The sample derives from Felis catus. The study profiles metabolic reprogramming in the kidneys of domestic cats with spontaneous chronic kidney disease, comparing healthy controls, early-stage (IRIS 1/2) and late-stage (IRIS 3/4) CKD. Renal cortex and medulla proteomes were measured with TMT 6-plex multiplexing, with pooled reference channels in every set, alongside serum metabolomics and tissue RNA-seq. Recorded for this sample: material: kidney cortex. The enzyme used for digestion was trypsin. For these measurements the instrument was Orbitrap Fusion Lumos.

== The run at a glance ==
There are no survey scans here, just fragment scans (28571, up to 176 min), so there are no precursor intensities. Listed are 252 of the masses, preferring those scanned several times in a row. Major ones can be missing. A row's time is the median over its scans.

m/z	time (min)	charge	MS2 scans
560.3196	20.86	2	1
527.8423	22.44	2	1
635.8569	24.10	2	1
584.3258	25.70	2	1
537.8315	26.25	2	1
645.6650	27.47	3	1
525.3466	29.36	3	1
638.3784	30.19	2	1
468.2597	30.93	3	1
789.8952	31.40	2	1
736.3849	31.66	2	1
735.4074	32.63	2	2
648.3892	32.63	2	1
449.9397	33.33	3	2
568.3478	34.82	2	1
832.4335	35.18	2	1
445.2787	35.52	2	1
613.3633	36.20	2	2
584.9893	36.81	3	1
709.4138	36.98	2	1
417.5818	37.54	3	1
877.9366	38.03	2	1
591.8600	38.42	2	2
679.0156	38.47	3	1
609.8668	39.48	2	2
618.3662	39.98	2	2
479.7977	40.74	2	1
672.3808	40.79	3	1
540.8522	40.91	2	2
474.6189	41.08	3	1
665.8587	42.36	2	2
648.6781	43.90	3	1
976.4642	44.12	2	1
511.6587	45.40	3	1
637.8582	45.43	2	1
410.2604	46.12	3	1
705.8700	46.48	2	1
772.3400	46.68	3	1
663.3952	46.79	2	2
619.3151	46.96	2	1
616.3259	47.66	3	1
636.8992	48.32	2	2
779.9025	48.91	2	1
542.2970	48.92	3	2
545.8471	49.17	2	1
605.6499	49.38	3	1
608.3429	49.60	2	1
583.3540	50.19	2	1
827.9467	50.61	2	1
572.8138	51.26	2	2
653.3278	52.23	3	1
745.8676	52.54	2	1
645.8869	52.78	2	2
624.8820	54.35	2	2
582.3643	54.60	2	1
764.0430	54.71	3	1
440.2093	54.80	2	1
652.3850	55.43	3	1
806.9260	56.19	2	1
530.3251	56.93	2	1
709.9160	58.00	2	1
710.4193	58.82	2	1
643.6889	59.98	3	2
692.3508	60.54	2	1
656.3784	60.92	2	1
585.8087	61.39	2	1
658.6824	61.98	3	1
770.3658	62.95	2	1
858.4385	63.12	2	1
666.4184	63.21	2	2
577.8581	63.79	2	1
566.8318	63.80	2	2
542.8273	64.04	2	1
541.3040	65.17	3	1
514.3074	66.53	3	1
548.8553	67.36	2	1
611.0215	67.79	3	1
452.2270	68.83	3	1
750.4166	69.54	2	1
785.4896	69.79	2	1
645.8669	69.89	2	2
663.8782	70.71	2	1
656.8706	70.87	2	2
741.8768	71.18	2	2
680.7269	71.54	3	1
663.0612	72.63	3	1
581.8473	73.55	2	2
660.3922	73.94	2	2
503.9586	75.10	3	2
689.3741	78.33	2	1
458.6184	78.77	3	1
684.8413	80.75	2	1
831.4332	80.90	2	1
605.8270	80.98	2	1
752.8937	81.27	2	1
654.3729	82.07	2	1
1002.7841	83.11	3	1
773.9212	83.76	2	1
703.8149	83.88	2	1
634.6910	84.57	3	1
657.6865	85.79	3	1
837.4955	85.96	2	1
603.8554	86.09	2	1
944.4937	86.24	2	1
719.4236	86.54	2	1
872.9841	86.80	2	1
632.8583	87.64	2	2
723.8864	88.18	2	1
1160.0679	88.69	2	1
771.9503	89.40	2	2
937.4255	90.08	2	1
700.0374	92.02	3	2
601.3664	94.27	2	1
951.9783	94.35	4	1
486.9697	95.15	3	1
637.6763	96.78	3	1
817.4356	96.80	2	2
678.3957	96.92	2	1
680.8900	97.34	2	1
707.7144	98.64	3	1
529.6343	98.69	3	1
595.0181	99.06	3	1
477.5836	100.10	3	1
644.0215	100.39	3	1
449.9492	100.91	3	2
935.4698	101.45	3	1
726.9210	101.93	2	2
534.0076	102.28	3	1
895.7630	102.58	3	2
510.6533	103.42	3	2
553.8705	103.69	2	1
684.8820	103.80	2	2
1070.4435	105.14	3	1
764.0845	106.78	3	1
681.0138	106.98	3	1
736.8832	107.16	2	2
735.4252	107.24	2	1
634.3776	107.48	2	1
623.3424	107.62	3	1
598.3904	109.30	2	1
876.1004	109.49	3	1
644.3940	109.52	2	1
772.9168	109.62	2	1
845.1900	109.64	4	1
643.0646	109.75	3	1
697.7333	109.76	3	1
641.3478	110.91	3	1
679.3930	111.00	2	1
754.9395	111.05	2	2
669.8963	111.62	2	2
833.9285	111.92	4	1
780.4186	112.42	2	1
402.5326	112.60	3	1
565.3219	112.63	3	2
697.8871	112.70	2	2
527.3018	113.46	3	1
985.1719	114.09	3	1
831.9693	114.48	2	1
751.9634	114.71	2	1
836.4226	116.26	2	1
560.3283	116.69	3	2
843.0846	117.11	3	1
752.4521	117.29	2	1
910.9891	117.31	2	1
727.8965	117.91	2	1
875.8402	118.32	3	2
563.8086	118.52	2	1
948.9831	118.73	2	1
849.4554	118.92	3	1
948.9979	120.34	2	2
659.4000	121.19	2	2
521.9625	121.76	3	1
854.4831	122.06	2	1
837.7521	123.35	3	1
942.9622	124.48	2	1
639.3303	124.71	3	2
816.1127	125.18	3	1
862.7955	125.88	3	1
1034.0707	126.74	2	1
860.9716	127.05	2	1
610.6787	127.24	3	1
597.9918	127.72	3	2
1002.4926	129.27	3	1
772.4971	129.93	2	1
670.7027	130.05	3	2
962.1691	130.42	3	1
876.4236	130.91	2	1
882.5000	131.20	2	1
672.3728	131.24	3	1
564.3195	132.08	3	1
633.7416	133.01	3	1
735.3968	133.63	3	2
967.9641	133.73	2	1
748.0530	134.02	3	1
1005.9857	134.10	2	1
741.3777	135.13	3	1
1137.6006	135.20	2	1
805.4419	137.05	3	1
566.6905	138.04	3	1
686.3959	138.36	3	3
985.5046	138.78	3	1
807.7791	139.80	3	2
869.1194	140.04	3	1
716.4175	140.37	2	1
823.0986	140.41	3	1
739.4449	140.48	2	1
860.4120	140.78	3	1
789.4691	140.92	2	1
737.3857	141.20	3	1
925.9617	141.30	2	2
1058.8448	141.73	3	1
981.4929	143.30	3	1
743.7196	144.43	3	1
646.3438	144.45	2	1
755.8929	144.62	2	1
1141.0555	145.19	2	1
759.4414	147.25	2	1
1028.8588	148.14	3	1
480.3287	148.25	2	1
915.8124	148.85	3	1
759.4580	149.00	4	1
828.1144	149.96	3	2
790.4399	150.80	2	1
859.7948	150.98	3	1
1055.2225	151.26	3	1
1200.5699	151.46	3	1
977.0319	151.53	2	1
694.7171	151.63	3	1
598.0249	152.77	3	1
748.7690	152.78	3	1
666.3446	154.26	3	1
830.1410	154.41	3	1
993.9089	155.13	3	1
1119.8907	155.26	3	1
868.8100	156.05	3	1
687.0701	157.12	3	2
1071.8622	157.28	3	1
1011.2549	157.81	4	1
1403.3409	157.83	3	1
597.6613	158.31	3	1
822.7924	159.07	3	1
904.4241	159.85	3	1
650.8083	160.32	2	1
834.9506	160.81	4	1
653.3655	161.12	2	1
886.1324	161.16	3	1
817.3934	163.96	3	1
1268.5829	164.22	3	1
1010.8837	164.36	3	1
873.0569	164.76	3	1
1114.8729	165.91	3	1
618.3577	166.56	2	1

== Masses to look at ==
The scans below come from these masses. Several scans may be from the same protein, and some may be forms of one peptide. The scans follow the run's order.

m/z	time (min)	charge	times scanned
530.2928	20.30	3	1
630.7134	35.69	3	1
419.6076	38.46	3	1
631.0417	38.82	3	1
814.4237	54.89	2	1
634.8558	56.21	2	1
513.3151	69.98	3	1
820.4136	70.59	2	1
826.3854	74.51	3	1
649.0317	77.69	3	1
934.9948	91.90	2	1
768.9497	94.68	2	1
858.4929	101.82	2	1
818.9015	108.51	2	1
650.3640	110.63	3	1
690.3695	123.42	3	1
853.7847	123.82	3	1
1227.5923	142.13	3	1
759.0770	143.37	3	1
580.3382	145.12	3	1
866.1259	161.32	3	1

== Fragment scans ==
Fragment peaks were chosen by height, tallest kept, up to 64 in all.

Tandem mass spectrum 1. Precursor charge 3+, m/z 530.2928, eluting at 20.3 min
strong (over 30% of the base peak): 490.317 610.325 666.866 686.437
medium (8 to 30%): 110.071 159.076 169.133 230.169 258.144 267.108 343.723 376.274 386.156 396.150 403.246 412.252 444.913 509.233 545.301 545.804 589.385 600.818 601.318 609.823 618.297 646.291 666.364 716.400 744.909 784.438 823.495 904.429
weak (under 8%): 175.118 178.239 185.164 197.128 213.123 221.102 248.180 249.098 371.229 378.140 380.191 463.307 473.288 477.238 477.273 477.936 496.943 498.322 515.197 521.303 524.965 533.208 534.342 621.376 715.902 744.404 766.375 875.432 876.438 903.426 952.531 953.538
Interpretation: TGVIEHEHPVNK[+229.1629]
Posterior probability: 99%
Source protein: PID domain-containing protein (DAB2, A0ABI8A4V7)
Annotation:
m/z 376.274: y1
m/z 490.317: y2
m/z 589.385: y3
m/z 686.437: y4
m/z 343.723: y4(2+)
m/z 823.495: y5
m/z 412.252: y5(2+)
m/z 952.531: y6
m/z 545.301: y7(2+)
m/z 609.823: y8(2+)
m/z 666.364: y9(2+)
m/z 715.902: y10(2+)
m/z 744.404: y11(2+)
m/z 159.076: b2
m/z 258.144: b3
m/z 371.229: b4
m/z 766.375: b7
m/z 903.426: b8
m/z 473.288: y2-NH3
m/z 600.818: y8-H2O(2+)
m/z 875.432: a8
m/z 169.133: int PV-CO
m/z 197.128: int PV
m/z 249.098: int EH-H2O
m/z 267.108: int EH
m/z 378.140: int EHE-H2O
m/z 380.191: int IEH
m/z 396.150: int EHE
m/z 509.233: int IEHE
m/z 533.208: int EHEH
m/z 110.071: imm H
m/z 230.169: cleaved tag
m/z 601.318: y8-H2O(2+) isotope
m/z 876.438: a8 isotope
m/z 953.538: y6 isotope

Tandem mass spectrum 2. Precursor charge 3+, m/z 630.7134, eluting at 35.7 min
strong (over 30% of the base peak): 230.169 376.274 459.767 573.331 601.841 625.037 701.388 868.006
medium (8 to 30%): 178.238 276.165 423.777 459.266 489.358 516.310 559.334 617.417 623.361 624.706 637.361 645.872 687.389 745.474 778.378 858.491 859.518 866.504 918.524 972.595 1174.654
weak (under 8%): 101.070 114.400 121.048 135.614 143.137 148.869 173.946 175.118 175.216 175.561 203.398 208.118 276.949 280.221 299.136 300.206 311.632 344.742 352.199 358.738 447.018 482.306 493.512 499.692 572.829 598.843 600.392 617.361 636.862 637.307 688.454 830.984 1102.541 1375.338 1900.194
Interpretation: [+229.1629]-K[+229.1629]ESDLNGAQIK[+229.1629]
Posterior probability: 99%
Source protein: Lamin B1 (LMNB1, A0ABI7YMP2)
Annotation:
m/z 376.274: y1
m/z 489.358: y2
m/z 617.417: y3
m/z 688.454: y4
m/z 745.474: y5
m/z 859.518: y6
m/z 972.595: y7
m/z 1174.654: y9
m/z 358.738: b2(2+)
m/z 918.524: b4
m/z 459.767: b4(2+)
m/z 516.310: b5(2+)
m/z 573.331: b6(2+)
m/z 601.841: b7(2+)
m/z 637.361: b8(2+)
m/z 701.388: b9(2+)
m/z 600.392: y3-NH3
m/z 624.706: precursor-H2O(3+)
m/z 625.037: precursor-NH3(3+)
m/z 101.070: imm Q
m/z 230.169: cleaved tag

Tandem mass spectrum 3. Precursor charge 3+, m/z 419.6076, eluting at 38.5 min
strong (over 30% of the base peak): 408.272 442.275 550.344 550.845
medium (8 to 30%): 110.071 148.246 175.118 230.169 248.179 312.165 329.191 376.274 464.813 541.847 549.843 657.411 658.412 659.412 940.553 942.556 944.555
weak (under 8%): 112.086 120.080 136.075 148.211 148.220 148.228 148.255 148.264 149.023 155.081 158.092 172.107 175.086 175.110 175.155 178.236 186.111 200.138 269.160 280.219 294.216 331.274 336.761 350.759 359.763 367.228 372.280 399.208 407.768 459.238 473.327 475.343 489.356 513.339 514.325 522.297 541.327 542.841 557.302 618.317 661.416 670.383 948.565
Interpretation: [+229.1629]-K[+229.1629]LDLPGR
Posterior probability: 99%
Source protein: CN hydrolase domain-containing protein (UPB1, A0ABI8A9B9)
Annotation:
m/z 175.118: y1
m/z 329.191: y3
m/z 442.275: y4
m/z 557.302: y5
m/z 670.383: y6
m/z 294.216: b1(2+)
m/z 350.759: b2(2+)
m/z 408.272: b3(2+)
m/z 464.813: b4(2+)
m/z 513.339: b5(2+)
m/z 541.847: b6(2+)
m/z 158.092: y1-NH3
m/z 312.165: y3-NH3
m/z 155.081: int PG
m/z 112.086: imm R-NH3
m/z 230.169: cleaved tag

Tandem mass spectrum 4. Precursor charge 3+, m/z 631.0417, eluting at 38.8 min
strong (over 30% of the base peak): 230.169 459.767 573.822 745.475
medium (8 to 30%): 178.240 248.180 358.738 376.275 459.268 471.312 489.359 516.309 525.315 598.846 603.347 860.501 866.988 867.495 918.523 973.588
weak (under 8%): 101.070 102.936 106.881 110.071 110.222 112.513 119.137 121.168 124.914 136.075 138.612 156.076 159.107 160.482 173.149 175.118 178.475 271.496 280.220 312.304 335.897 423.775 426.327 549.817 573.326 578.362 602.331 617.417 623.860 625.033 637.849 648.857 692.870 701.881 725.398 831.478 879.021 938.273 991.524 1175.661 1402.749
Relative to scan 2, this peptide measures about 0.98 Da heavier. The peaks in common include scan 2's b2(2+), b4, b4(2+), b5(2+), y1, y2, y3 and y5. Shifted by that mass, divided by the ion's charge: scan 2's b6(2+) to 573.822, b7(2+) to 602.331, b8(2+) to 637.849, b9(2+) to 701.881, y6 to 860.501.
Interpretation: [+229.1629]-K[+229.1629]ESDLN[+0.9840]GAQIK[+229.1629]
Posterior probability: 99%
Source protein: Lamin B1 (LMNB1, A0ABI7YMP2)
Annotation:
m/z 376.275: y1
m/z 489.359: y2
m/z 617.417: y3
m/z 745.475: y5
m/z 860.501: y6
m/z 973.588: y7
m/z 358.738: b2(2+)
m/z 918.523: b4
m/z 459.767: b4(2+)
m/z 516.309: b5(2+)
m/z 573.822: b6(2+)
m/z 602.331: b7(2+)
m/z 637.849: b8(2+)
m/z 1402.749: b9
m/z 701.881: b9(2+)
m/z 692.870: b9-H2O(2+)
m/z 625.033: precursor-H2O(3+)
m/z 101.070: imm Q
m/z 230.169: cleaved tag

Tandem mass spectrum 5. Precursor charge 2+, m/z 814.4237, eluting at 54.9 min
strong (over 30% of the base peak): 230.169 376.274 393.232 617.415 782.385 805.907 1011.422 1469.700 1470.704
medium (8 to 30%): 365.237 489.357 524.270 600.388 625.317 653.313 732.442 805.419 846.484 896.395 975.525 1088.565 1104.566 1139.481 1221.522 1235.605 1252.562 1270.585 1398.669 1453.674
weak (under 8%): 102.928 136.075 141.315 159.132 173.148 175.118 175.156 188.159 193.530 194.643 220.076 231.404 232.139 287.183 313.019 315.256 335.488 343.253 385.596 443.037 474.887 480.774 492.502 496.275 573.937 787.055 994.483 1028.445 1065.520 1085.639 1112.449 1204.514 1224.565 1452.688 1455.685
Interpretation: [+229.1629]-YMEENDQLK[+229.1629]
Posterior probability: 99%
Source protein: B-cell receptor-associated protein (BCAP31, A0ABI7VTQ7)
Annotation:
m/z 376.274: y1
m/z 489.357: y2
m/z 617.415: y3
m/z 732.442: y4
m/z 846.484: y5
m/z 975.525: y6
m/z 1104.566: y7
m/z 1235.605: y8
m/z 393.232: b1
m/z 524.270: b2
m/z 653.313: b3
m/z 896.395: b5
m/z 1011.422: b6
m/z 1139.481: b7
m/z 1252.562: b8
m/z 600.388: y3-NH3
m/z 365.237: a1
m/z 496.275: a2
m/z 625.317: a3
m/z 1224.565: a8
m/z 805.419: precursor-H2O(2+)
m/z 805.907: precursor-NH3(2+)
m/z 136.075: imm Y
m/z 230.169: cleaved tag

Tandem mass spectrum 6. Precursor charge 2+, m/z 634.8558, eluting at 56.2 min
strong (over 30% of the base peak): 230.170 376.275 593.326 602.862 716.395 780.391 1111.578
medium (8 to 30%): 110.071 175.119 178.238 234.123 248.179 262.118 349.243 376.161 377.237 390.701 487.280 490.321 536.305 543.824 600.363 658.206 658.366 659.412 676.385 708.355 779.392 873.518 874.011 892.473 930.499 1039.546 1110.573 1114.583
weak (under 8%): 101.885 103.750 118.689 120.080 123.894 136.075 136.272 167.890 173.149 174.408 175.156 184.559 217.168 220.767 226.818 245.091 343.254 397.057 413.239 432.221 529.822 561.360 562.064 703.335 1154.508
Interpretation: [+229.1629]-FIADGC[+57.0215]K[+229.1629]
Posterior probability: 99%
Source protein: BAR/IMD domain containing adaptor protein 2 like 1 (BAIAP2L1, A0ABI7WAD5)
Annotation:
m/z 376.275: y1
m/z 536.305: y2
m/z 593.326: y3
m/z 708.355: y4
m/z 779.392: y5
m/z 892.473: y6
m/z 377.237: b1
m/z 490.321: b2
m/z 561.360: b3
m/z 676.385: b4
m/z 349.243: a1
m/z 120.080: imm F
m/z 230.170: cleaved tag

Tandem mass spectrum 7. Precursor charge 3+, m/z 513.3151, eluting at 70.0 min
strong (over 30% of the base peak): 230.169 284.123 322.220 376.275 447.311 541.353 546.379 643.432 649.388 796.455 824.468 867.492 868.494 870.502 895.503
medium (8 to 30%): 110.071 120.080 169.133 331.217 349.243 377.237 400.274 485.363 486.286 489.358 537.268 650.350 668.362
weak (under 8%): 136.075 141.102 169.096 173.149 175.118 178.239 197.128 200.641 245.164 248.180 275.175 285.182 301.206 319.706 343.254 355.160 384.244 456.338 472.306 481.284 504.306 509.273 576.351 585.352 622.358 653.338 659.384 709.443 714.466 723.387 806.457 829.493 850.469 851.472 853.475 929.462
Interpretation: [+229.1629]-TPLPADAPVAK[+229.1629]
Posterior probability: 99%
Source protein: CN hydrolase domain-containing protein (UPB1, A0ABI8A9B9)
Annotation:
m/z 376.275: y1
m/z 447.311: y2
m/z 546.379: y3
m/z 643.432: y4
m/z 322.220: y4(2+)
m/z 714.466: y5
m/z 829.493: y6
m/z 331.217: b1
m/z 541.353: b3
m/z 709.443: b5
m/z 824.468: b6
m/z 895.503: b7
m/z 806.457: b6-H2O
m/z 400.274: a2
m/z 141.102: int PA-CO
m/z 169.096: int PA
m/z 169.133: int PV-CO
m/z 197.128: int PV
m/z 284.123: int PAD
m/z 355.160: int PADA
m/z 230.169: cleaved tag

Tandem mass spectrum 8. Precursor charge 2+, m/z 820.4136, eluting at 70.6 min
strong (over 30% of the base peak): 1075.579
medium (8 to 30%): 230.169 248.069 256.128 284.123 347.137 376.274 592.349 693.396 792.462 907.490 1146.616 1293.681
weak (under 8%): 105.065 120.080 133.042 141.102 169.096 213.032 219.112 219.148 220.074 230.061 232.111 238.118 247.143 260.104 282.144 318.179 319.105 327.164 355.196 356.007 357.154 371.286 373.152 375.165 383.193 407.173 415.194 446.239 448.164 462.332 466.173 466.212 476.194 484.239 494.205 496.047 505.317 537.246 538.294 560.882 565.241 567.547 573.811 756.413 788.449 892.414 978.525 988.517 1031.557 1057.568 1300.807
Interpretation: SC[+57.0215]VFAPADVTSEK[+229.1629]
Posterior probability: 99%
Source protein: Ketoreductase domain-containing protein (HSD17B10, A0ABI7W894)
Annotation:
m/z 376.274: y1
m/z 505.317: y2
m/z 592.349: y3
m/z 693.396: y4
m/z 792.462: y5
m/z 907.490: y6
m/z 978.525: y7
m/z 1075.579: y8
m/z 538.294: y8(2+)
m/z 1146.616: y9
m/z 573.811: y9(2+)
m/z 1293.681: y10
m/z 248.069: b2
m/z 347.137: b3
m/z 494.205: b4
m/z 565.241: b5
m/z 1057.568: y8-H2O
m/z 230.061: b2-H2O
m/z 476.194: b4-H2O
m/z 220.074: a2
m/z 466.212: a4
m/z 537.246: a5
m/z 141.102: int AP-CO
m/z 169.096: int AP
m/z 219.112: int FA
m/z 219.148: int VF-CO
m/z 232.111: int C[+57.0215]V-CO
m/z 247.143: int VF
m/z 260.104: int C[+57.0215]V
m/z 284.123: int PAD
m/z 318.179: int VFA
m/z 383.193: int PADV
m/z 407.173: int C[+57.0215]VF
m/z 484.239: int PADVT
m/z 120.080: imm F
m/z 133.042: imm C(cam)
m/z 230.169: cleaved tag

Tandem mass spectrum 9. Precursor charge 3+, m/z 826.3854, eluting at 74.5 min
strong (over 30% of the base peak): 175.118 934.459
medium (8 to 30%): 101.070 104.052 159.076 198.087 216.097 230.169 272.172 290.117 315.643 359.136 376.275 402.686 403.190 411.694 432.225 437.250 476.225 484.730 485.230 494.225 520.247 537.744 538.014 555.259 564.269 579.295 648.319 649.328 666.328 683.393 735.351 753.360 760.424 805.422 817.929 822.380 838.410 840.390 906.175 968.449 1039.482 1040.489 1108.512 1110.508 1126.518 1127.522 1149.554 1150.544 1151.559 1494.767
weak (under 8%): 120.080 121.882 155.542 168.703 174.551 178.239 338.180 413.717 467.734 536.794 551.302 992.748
Interpretation: [+229.1629]-DSFSSSQASMASQPTSPDVYR
Posterior probability: 99%
Source protein: PID domain-containing protein (DAB2, A0ABI8A4V7)
Annotation:
m/z 175.118: y1
m/z 338.180: y2
m/z 437.250: y3
m/z 649.328: y5
m/z 934.459: y8
m/z 467.734: y8(2+)
m/z 1149.554: y10
m/z 432.225: b2
m/z 579.295: b3
m/z 666.328: b4
m/z 753.360: b5
m/z 840.390: b6
m/z 968.449: b7
m/z 1039.482: b8
m/z 1126.518: b9
m/z 648.319: b4-H2O
m/z 735.351: b5-H2O
m/z 822.380: b6-H2O
m/z 1108.512: b9-H2O
m/z 551.302: a3
m/z 159.076: int AS
m/z 198.087: int SQ-H2O
m/z 216.097: int SQ
m/z 290.117: int ASM
m/z 101.070: imm Q
m/z 104.052: imm M
m/z 120.080: imm F
m/z 230.169: cleaved tag
m/z 1040.489: b8 isotope
m/z 1127.522: b9 isotope

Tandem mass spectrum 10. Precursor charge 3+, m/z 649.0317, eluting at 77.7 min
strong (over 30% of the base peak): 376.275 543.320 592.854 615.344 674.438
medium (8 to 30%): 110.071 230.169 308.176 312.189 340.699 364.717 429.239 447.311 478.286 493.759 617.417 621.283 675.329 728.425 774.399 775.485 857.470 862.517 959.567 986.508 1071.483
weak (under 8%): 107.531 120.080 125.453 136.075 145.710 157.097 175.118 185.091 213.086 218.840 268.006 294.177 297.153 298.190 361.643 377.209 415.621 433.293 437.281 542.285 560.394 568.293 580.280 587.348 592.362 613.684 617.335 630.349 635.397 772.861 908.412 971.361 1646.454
Interpretation: [+229.1629]-TFHIEEPSTGGLAK[+229.1629]
Posterior probability: 99%
Source protein: Phosphatidylinositol glycan anchor biosynthesis class T (PIGT, A0ABI8A5R6)
Annotation:
m/z 376.275: y1
m/z 447.311: y2
m/z 560.394: y3
m/z 617.417: y4
m/z 674.438: y5
m/z 775.485: y6
m/z 862.517: y7
m/z 959.567: y8
m/z 478.286: b2
m/z 615.344: b3
m/z 308.176: b3(2+)
m/z 728.425: b4
m/z 364.717: b4(2+)
m/z 857.470: b5
m/z 429.239: b5(2+)
m/z 986.508: b6
m/z 493.759: b6(2+)
m/z 542.285: b7(2+)
m/z 587.348: a3
m/z 157.097: int PS-CO
m/z 185.091: int PS
m/z 110.071: imm H
m/z 120.080: imm F
m/z 230.169: cleaved tag

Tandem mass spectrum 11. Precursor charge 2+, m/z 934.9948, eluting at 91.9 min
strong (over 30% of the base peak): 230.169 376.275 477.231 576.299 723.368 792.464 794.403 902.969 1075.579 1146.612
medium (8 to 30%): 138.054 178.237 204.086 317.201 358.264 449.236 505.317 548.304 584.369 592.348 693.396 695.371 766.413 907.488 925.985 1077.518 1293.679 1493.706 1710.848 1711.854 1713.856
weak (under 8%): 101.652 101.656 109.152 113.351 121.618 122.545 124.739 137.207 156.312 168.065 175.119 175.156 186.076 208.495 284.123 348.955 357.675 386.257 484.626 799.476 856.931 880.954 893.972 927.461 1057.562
Relative to scan 8, this peptide measures about 229.16 Da heavier. Recurring here: scan 8's y2, y3, y4, y5, y6, y8, y9 and y10. Moved by the same mass: scan 8's b2 to 477.231, b3 to 576.299, b4 to 723.368, b5 to 794.403.
Interpretation: [+229.1629]-SC[+57.0215]VFAPADVTSEK[+229.1629]
Posterior probability: 99%
Source protein: Ketoreductase domain-containing protein (HSD17B10, A0ABI7W894)
Annotation:
m/z 376.275: y1
m/z 505.317: y2
m/z 592.348: y3
m/z 693.396: y4
m/z 792.464: y5
m/z 907.488: y6
m/z 1075.579: y8
m/z 1146.612: y9
m/z 1293.679: y10
m/z 317.201: b1
m/z 477.231: b2
m/z 576.299: b3
m/z 723.368: b4
m/z 794.403: b5
m/z 1077.518: b8
m/z 1493.706: b12
m/z 358.264: y1-H2O
m/z 1057.562: y8-H2O
m/z 449.236: a2
m/z 548.304: a3
m/z 695.371: a4
m/z 766.413: a5
m/z 925.985: precursor-H2O(2+)
m/z 284.123: int PAD
m/z 230.169: cleaved tag

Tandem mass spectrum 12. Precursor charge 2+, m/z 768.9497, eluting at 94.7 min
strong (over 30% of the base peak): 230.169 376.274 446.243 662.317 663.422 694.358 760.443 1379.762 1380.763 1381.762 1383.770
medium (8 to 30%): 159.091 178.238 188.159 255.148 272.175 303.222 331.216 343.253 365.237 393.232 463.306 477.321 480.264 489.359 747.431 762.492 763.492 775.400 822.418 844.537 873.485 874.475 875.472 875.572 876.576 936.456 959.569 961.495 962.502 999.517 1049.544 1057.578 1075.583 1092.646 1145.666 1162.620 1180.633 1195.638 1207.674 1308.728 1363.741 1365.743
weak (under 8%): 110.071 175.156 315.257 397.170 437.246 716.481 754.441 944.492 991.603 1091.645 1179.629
Interpretation: [+229.1629]-TDTDLVSLSK[+229.1629]
Posterior probability: 99%
Source protein: Carbonyl reductase [NADPH] 2-like (A0ABI7Y459)
Annotation:
m/z 376.274: y1
m/z 463.306: y2
m/z 663.422: y4
m/z 762.492: y5
m/z 875.572: y6
m/z 1091.645: y8
m/z 331.216: b1
m/z 446.243: b2
m/z 662.317: b4
m/z 775.400: b5
m/z 874.475: b6
m/z 961.495: b7
m/z 303.222: a1
m/z 230.169: cleaved tag
m/z 875.472: b6 isotope
m/z 962.502: b7 isotope

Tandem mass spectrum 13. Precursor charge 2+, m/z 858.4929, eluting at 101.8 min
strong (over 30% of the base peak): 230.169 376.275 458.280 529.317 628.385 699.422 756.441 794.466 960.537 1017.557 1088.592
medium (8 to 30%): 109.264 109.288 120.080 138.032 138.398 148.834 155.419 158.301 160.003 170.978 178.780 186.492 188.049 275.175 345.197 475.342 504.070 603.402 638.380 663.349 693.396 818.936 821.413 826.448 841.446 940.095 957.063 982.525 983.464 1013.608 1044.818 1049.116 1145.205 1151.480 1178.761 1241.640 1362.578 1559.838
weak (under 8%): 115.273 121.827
Interpretation: [+229.1629]-DLAVAGPEMQVK[+229.1629]
Posterior probability: 99%
Source protein: Major vault protein (MVP, A0ABI7ZBV4)
Annotation:
m/z 376.275: y1
m/z 475.342: y2
m/z 603.402: y3
m/z 960.537: y6
m/z 1017.557: y7
m/z 1088.592: y8
m/z 345.197: b1
m/z 458.280: b2
m/z 529.317: b3
m/z 628.385: b4
m/z 699.422: b5
m/z 756.441: b6
m/z 1241.640: b10
m/z 230.169: cleaved tag

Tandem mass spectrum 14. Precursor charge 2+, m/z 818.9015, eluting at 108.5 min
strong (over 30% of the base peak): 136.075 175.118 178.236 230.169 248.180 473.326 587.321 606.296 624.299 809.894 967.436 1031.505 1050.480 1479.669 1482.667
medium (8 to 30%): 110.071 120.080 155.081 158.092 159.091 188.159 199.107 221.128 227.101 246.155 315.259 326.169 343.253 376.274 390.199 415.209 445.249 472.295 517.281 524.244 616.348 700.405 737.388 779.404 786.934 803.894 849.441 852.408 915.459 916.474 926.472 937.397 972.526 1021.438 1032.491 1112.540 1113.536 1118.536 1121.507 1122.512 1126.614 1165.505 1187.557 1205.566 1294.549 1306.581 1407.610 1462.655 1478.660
Interpretation: [+229.1629]-LEDISEDSSWAR
Posterior probability: 99%
Source protein: Solute carrier family 5 member 2 (SLC5A2, A0ABI7Y3G9)
Annotation:
m/z 175.118: y1
m/z 246.155: y2
m/z 606.296: y5
m/z 937.397: y8
m/z 1050.480: y9
m/z 1165.505: y10
m/z 1294.549: y11
m/z 343.253: b1
m/z 472.295: b2
m/z 587.321: b3
m/z 700.405: b4
m/z 916.474: b6
m/z 1031.505: b7
m/z 1118.536: b8
m/z 1205.566: b9
m/z 158.092: y1-NH3
m/z 415.209: y3-NH3
m/z 1187.557: b9-H2O
m/z 315.259: a1
m/z 809.894: precursor-H2O(2+)
m/z 159.091: imm W
m/z 230.169: cleaved tag

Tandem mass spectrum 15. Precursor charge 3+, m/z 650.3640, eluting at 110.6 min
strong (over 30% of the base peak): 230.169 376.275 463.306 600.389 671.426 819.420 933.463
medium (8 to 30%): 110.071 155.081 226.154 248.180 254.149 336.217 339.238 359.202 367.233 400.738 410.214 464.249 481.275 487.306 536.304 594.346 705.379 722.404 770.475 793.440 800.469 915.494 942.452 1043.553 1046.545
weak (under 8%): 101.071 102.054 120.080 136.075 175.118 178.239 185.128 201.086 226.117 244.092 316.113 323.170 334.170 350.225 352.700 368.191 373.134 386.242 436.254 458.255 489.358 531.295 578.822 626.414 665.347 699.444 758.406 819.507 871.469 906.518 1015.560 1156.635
Interpretation: [+229.1629]-GTVLAEDQLAQMSK[+229.1629]
Posterior probability: 99%
Source protein: Vacuolar-sorting protein SNF8 (SNF8, A0ABI7ZM24)
Annotation:
m/z 376.275: y1
m/z 463.306: y2
m/z 594.346: y3
m/z 722.404: y4
m/z 793.440: y5
m/z 906.518: y6
m/z 487.306: b3
m/z 600.389: b4
m/z 671.426: b5
m/z 800.469: b6
m/z 915.494: b7
m/z 1043.553: b8
m/z 1156.635: b9
m/z 705.379: y4-NH3
m/z 352.700: y4-H2O(2+)
m/z 1015.560: a8
m/z 185.128: int LA
m/z 201.086: int AE
m/z 244.092: int DQ
m/z 316.113: int AED
m/z 373.134: int EDQ
m/z 101.071: imm Q
m/z 102.054: imm E
m/z 230.169: cleaved tag

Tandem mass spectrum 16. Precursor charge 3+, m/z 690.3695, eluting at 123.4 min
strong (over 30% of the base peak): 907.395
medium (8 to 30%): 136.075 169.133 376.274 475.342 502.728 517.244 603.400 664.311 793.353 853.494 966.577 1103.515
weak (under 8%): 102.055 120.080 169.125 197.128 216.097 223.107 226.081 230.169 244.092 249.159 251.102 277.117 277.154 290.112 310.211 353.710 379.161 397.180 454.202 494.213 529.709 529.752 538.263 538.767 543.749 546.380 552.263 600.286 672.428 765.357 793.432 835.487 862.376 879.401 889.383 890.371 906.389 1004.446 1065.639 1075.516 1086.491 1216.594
Interpretation: [+229.1629]-DGDFENPVLYSGAVK[+229.1629]
Posterior probability: 99%
Source protein: Endoplasmic reticulum resident protein 29 (ERP29, A0ABI8AEB0)
Annotation:
m/z 376.274: y1
m/z 475.342: y2
m/z 546.380: y3
m/z 603.400: y4
m/z 853.494: y6
m/z 966.577: y7
m/z 1065.639: y8
m/z 517.244: b3
m/z 664.311: b4
m/z 793.353: b5
m/z 907.395: b6
m/z 1004.446: b7
m/z 1103.515: b8
m/z 1216.594: b9
m/z 835.487: y6-H2O
m/z 889.383: b6-H2O
m/z 890.371: b6-NH3
m/z 1086.491: b8-NH3
m/z 765.357: a5
m/z 879.401: a6
m/z 1075.516: a8
m/z 169.133: int PV-CO
m/z 197.128: int PV
m/z 216.097: int SGA
m/z 223.107: int YS-CO
m/z 226.081: int EN-H2O
m/z 244.092: int EN
m/z 249.159: int LY-CO
m/z 251.102: int YS
m/z 277.117: int FE
m/z 277.154: int LY
m/z 310.211: int PVL
m/z 379.161: int YSGA
m/z 102.055: imm E
m/z 120.080: imm F
m/z 136.075: imm Y
m/z 230.169: cleaved tag

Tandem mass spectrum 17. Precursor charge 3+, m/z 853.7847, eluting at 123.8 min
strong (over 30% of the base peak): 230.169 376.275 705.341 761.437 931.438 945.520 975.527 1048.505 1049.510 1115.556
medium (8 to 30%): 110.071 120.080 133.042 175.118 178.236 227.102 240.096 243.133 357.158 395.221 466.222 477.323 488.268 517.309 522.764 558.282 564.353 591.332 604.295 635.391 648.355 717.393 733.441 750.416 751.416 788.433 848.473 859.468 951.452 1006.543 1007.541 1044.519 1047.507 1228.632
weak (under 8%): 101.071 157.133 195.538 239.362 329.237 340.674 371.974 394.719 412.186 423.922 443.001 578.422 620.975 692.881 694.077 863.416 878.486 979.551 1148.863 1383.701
Interpretation: [+229.1629]-MGGETPELALEQVPQDASTK[+229.1629]
Posterior probability: 99%
Source protein: Trans-1,2-dihydrobenzene-1,2-diol dehydrogenase (BAX, A0ABI7Y9R1)
Annotation:
m/z 376.275: y1
m/z 477.323: y2
m/z 564.353: y3
m/z 635.391: y4
m/z 750.416: y5
m/z 975.527: y7
m/z 488.268: y7(2+)
m/z 604.295: b4
m/z 705.341: b5
m/z 931.438: b7
m/z 1044.519: b8
m/z 1115.556: b9
m/z 1228.632: b10
m/z 101.071: imm Q
m/z 230.169: cleaved tag

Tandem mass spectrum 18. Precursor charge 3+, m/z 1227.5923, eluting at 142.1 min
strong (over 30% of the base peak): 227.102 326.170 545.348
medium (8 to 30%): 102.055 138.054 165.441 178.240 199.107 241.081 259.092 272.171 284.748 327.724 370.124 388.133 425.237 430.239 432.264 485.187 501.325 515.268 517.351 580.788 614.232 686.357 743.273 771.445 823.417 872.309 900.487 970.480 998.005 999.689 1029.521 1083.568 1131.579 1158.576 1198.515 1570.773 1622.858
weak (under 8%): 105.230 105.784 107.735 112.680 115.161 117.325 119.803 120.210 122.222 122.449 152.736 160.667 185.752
Interpretation: [+229.1629]-TTIPEEEEEEEAAPEVVVEEEIFHQQGTPR
Posterior probability: 90%
Source protein: Lamin B1 (LMNB1, A0ABI7YMP2)
Annotation:
m/z 272.171: y2
m/z 430.239: y4
m/z 686.357: y6
m/z 823.417: y7
m/z 970.480: y8
m/z 1083.568: y9
m/z 432.264: b2
m/z 545.348: b3
m/z 771.445: b5
m/z 900.487: b6
m/z 1029.521: b7
m/z 1158.576: b8
m/z 517.351: a3
m/z 199.107: int TP
m/z 227.102: int PE
m/z 241.081: int EE-H2O
m/z 259.092: int EE
m/z 326.170: int PEV
m/z 370.124: int EEE-H2O
m/z 388.133: int EEE
m/z 425.237: int PEVV
m/z 485.187: int PEEE
m/z 614.232: int PEEEE
m/z 743.273: int PEEEEE
m/z 102.055: imm E

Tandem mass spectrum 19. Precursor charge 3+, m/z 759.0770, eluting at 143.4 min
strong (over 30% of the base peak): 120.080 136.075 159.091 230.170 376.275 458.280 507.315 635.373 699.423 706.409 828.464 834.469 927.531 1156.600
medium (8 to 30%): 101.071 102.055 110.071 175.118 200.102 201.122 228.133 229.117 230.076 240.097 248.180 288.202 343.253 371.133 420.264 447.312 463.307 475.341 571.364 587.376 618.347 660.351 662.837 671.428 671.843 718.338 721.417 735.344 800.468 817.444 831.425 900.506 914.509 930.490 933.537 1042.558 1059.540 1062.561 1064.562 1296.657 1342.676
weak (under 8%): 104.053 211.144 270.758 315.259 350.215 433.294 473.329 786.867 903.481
Interpretation: [+229.1629]-VDLQEIN[+0.9840]NWVQAQMK[+229.1629]
Posterior probability: 95%
Source protein: Pigment epithelium-derived factor (SERPINF1, Q95121, Bos taurus), a common contaminant
Annotation:
m/z 376.275: y1
m/z 507.315: y2
m/z 635.373: y3
m/z 706.409: y4
m/z 834.469: y5
m/z 933.537: y6
m/z 927.531: b6
m/z 1042.558: b7
m/z 1156.600: b8
m/z 1342.676: b9
m/z 618.347: y3-NH3
m/z 817.444: y5-NH3
m/z 200.102: int QA
m/z 201.122: int DL-CO
m/z 228.133: int VQ
m/z 229.117: int DL
m/z 230.076: int N[+0.9840]N
m/z 101.071: imm Q
m/z 102.055: imm E
m/z 104.053: imm M
m/z 159.091: imm W
m/z 230.170: cleaved tag

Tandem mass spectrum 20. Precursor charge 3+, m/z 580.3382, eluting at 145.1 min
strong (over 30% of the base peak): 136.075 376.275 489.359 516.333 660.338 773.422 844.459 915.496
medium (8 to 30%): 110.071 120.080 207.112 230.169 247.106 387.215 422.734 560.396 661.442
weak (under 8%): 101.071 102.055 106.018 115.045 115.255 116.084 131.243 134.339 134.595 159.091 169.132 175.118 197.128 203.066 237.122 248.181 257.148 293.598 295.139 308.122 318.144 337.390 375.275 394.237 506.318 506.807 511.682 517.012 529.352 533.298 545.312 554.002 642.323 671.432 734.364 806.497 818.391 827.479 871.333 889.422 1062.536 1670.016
Interpretation: [+229.1629]-DLSDLAAYTALK[+229.1629]
Posterior probability: 99%
Source protein: Laminin subunit alpha 5 (LAMA5, A0ABI7WF80)
Annotation:
m/z 376.275: y1
m/z 489.359: y2
m/z 560.396: y3
m/z 661.442: y4
m/z 545.312: b3
m/z 660.338: b4
m/z 773.422: b5
m/z 844.459: b6
m/z 915.496: b7
m/z 806.497: y5-H2O
m/z 642.323: b4-H2O
m/z 203.066: int SD
m/z 136.075: imm Y
m/z 230.169: cleaved tag

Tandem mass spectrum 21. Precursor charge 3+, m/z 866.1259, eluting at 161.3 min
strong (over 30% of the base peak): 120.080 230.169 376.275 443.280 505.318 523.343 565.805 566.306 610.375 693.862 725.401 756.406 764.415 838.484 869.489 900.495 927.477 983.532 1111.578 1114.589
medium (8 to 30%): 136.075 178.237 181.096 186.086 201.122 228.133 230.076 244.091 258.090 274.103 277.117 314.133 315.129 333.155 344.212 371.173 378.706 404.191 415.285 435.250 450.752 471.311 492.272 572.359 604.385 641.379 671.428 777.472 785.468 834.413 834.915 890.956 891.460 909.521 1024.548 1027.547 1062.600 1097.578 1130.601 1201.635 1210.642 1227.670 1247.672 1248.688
Interpretation: [+229.1629]-NVPTDINFANAVSDALDSFK[+229.1629]
Posterior probability: 99%
Source protein: glycerophosphocholine cholinephosphodiesterase (ENPP6, A0ABI7WY19)
Annotation:
m/z 376.275: y1
m/z 523.343: y2
m/z 610.375: y3
m/z 725.401: y4
m/z 838.484: y5
m/z 909.521: y6
m/z 1024.548: y7
m/z 1111.578: y8
m/z 1210.642: y9
m/z 344.212: b1
m/z 443.280: b2
m/z 641.379: b4
m/z 756.406: b5
m/z 869.489: b6
m/z 983.532: b7
m/z 1130.601: b8
m/z 1201.635: b9
m/z 415.285: a2
m/z 186.086: int AN
m/z 228.133: int IN
m/z 274.103: int SDA
m/z 314.133: int PTD
m/z 333.155: int NFA
m/z 404.191: int FANA
m/z 120.080: imm F
m/z 230.169: cleaved tag

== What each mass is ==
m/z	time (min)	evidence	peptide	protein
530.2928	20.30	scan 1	TGVIEHEHPVNK[+229.1629]	DAB2
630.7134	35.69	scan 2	[+229.1629]-K[+229.1629]ESDLNGAQIK[+229.1629]	LMNB1
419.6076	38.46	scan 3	[+229.1629]-K[+229.1629]LDLPGR	UPB1
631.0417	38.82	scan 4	[+229.1629]-K[+229.1629]ESDLN[+0.9840]GAQIK[+229.1629]	LMNB1
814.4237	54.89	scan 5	[+229.1629]-YMEENDQLK[+229.1629]	BCAP31
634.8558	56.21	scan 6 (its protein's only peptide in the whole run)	[+229.1629]-FIADGC[+57.0215]K[+229.1629]	BAIAP2L1 (rests on one peptide)
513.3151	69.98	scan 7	[+229.1629]-TPLPADAPVAK[+229.1629]	UPB1
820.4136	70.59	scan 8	SC[+57.0215]VFAPADVTSEK[+229.1629]	HSD17B10
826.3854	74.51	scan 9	[+229.1629]-DSFSSSQASMASQPTSPDVYR	DAB2
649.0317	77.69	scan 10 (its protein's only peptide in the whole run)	[+229.1629]-TFHIEEPSTGGLAK[+229.1629]	PIGT (rests on one peptide)
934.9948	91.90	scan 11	[+229.1629]-SC[+57.0215]VFAPADVTSEK[+229.1629]	HSD17B10
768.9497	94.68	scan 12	[+229.1629]-TDTDLVSLSK[+229.1629]	Carbonyl reductase [NADPH] 2-like (A0ABI7Y459)
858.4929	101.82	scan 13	[+229.1629]-DLAVAGPEMQVK[+229.1629]	MVP
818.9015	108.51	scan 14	[+229.1629]-LEDISEDSSWAR	SLC5A2
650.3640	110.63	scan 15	[+229.1629]-GTVLAEDQLAQMSK[+229.1629]	SNF8
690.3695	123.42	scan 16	[+229.1629]-DGDFENPVLYSGAVK[+229.1629]	ERP29
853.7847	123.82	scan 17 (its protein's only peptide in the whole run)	[+229.1629]-MGGETPELALEQVPQDASTK[+229.1629]	BAX (rests on one peptide)
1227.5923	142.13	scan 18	[+229.1629]-TTIPEEEEEEEAAPEVVVEEEIFHQQGTPR	LMNB1
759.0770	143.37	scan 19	[+229.1629]-VDLQEIN[+0.9840]NWVQAQMK[+229.1629]	SERPINF1 of Bos taurus, a contaminant
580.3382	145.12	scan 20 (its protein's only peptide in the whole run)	[+229.1629]-DLSDLAAYTALK[+229.1629]	LAMA5 (rests on one peptide)
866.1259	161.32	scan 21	[+229.1629]-NVPTDINFANAVSDALDSFK[+229.1629]	ENPP6

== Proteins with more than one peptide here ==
- Scans 1 and 9: 2 peptides of PID domain-containing protein (DAB2, A0ABI8A4V7). These scans cover residues 109-120 and 523-543 of its 551 residues.
- Scans 2, 4 and 18: 2 peptides of Lamin B1 (LMNB1, A0ABI7YMP2). These scans cover residues 161-171 and 585-614 of its 623 residues.
- Scans 3 and 7: 2 peptides of CN hydrolase domain-containing protein (UPB1, A0ABI8A9B9). These scans cover residues 36-42 and 81-91 of its 384 residues.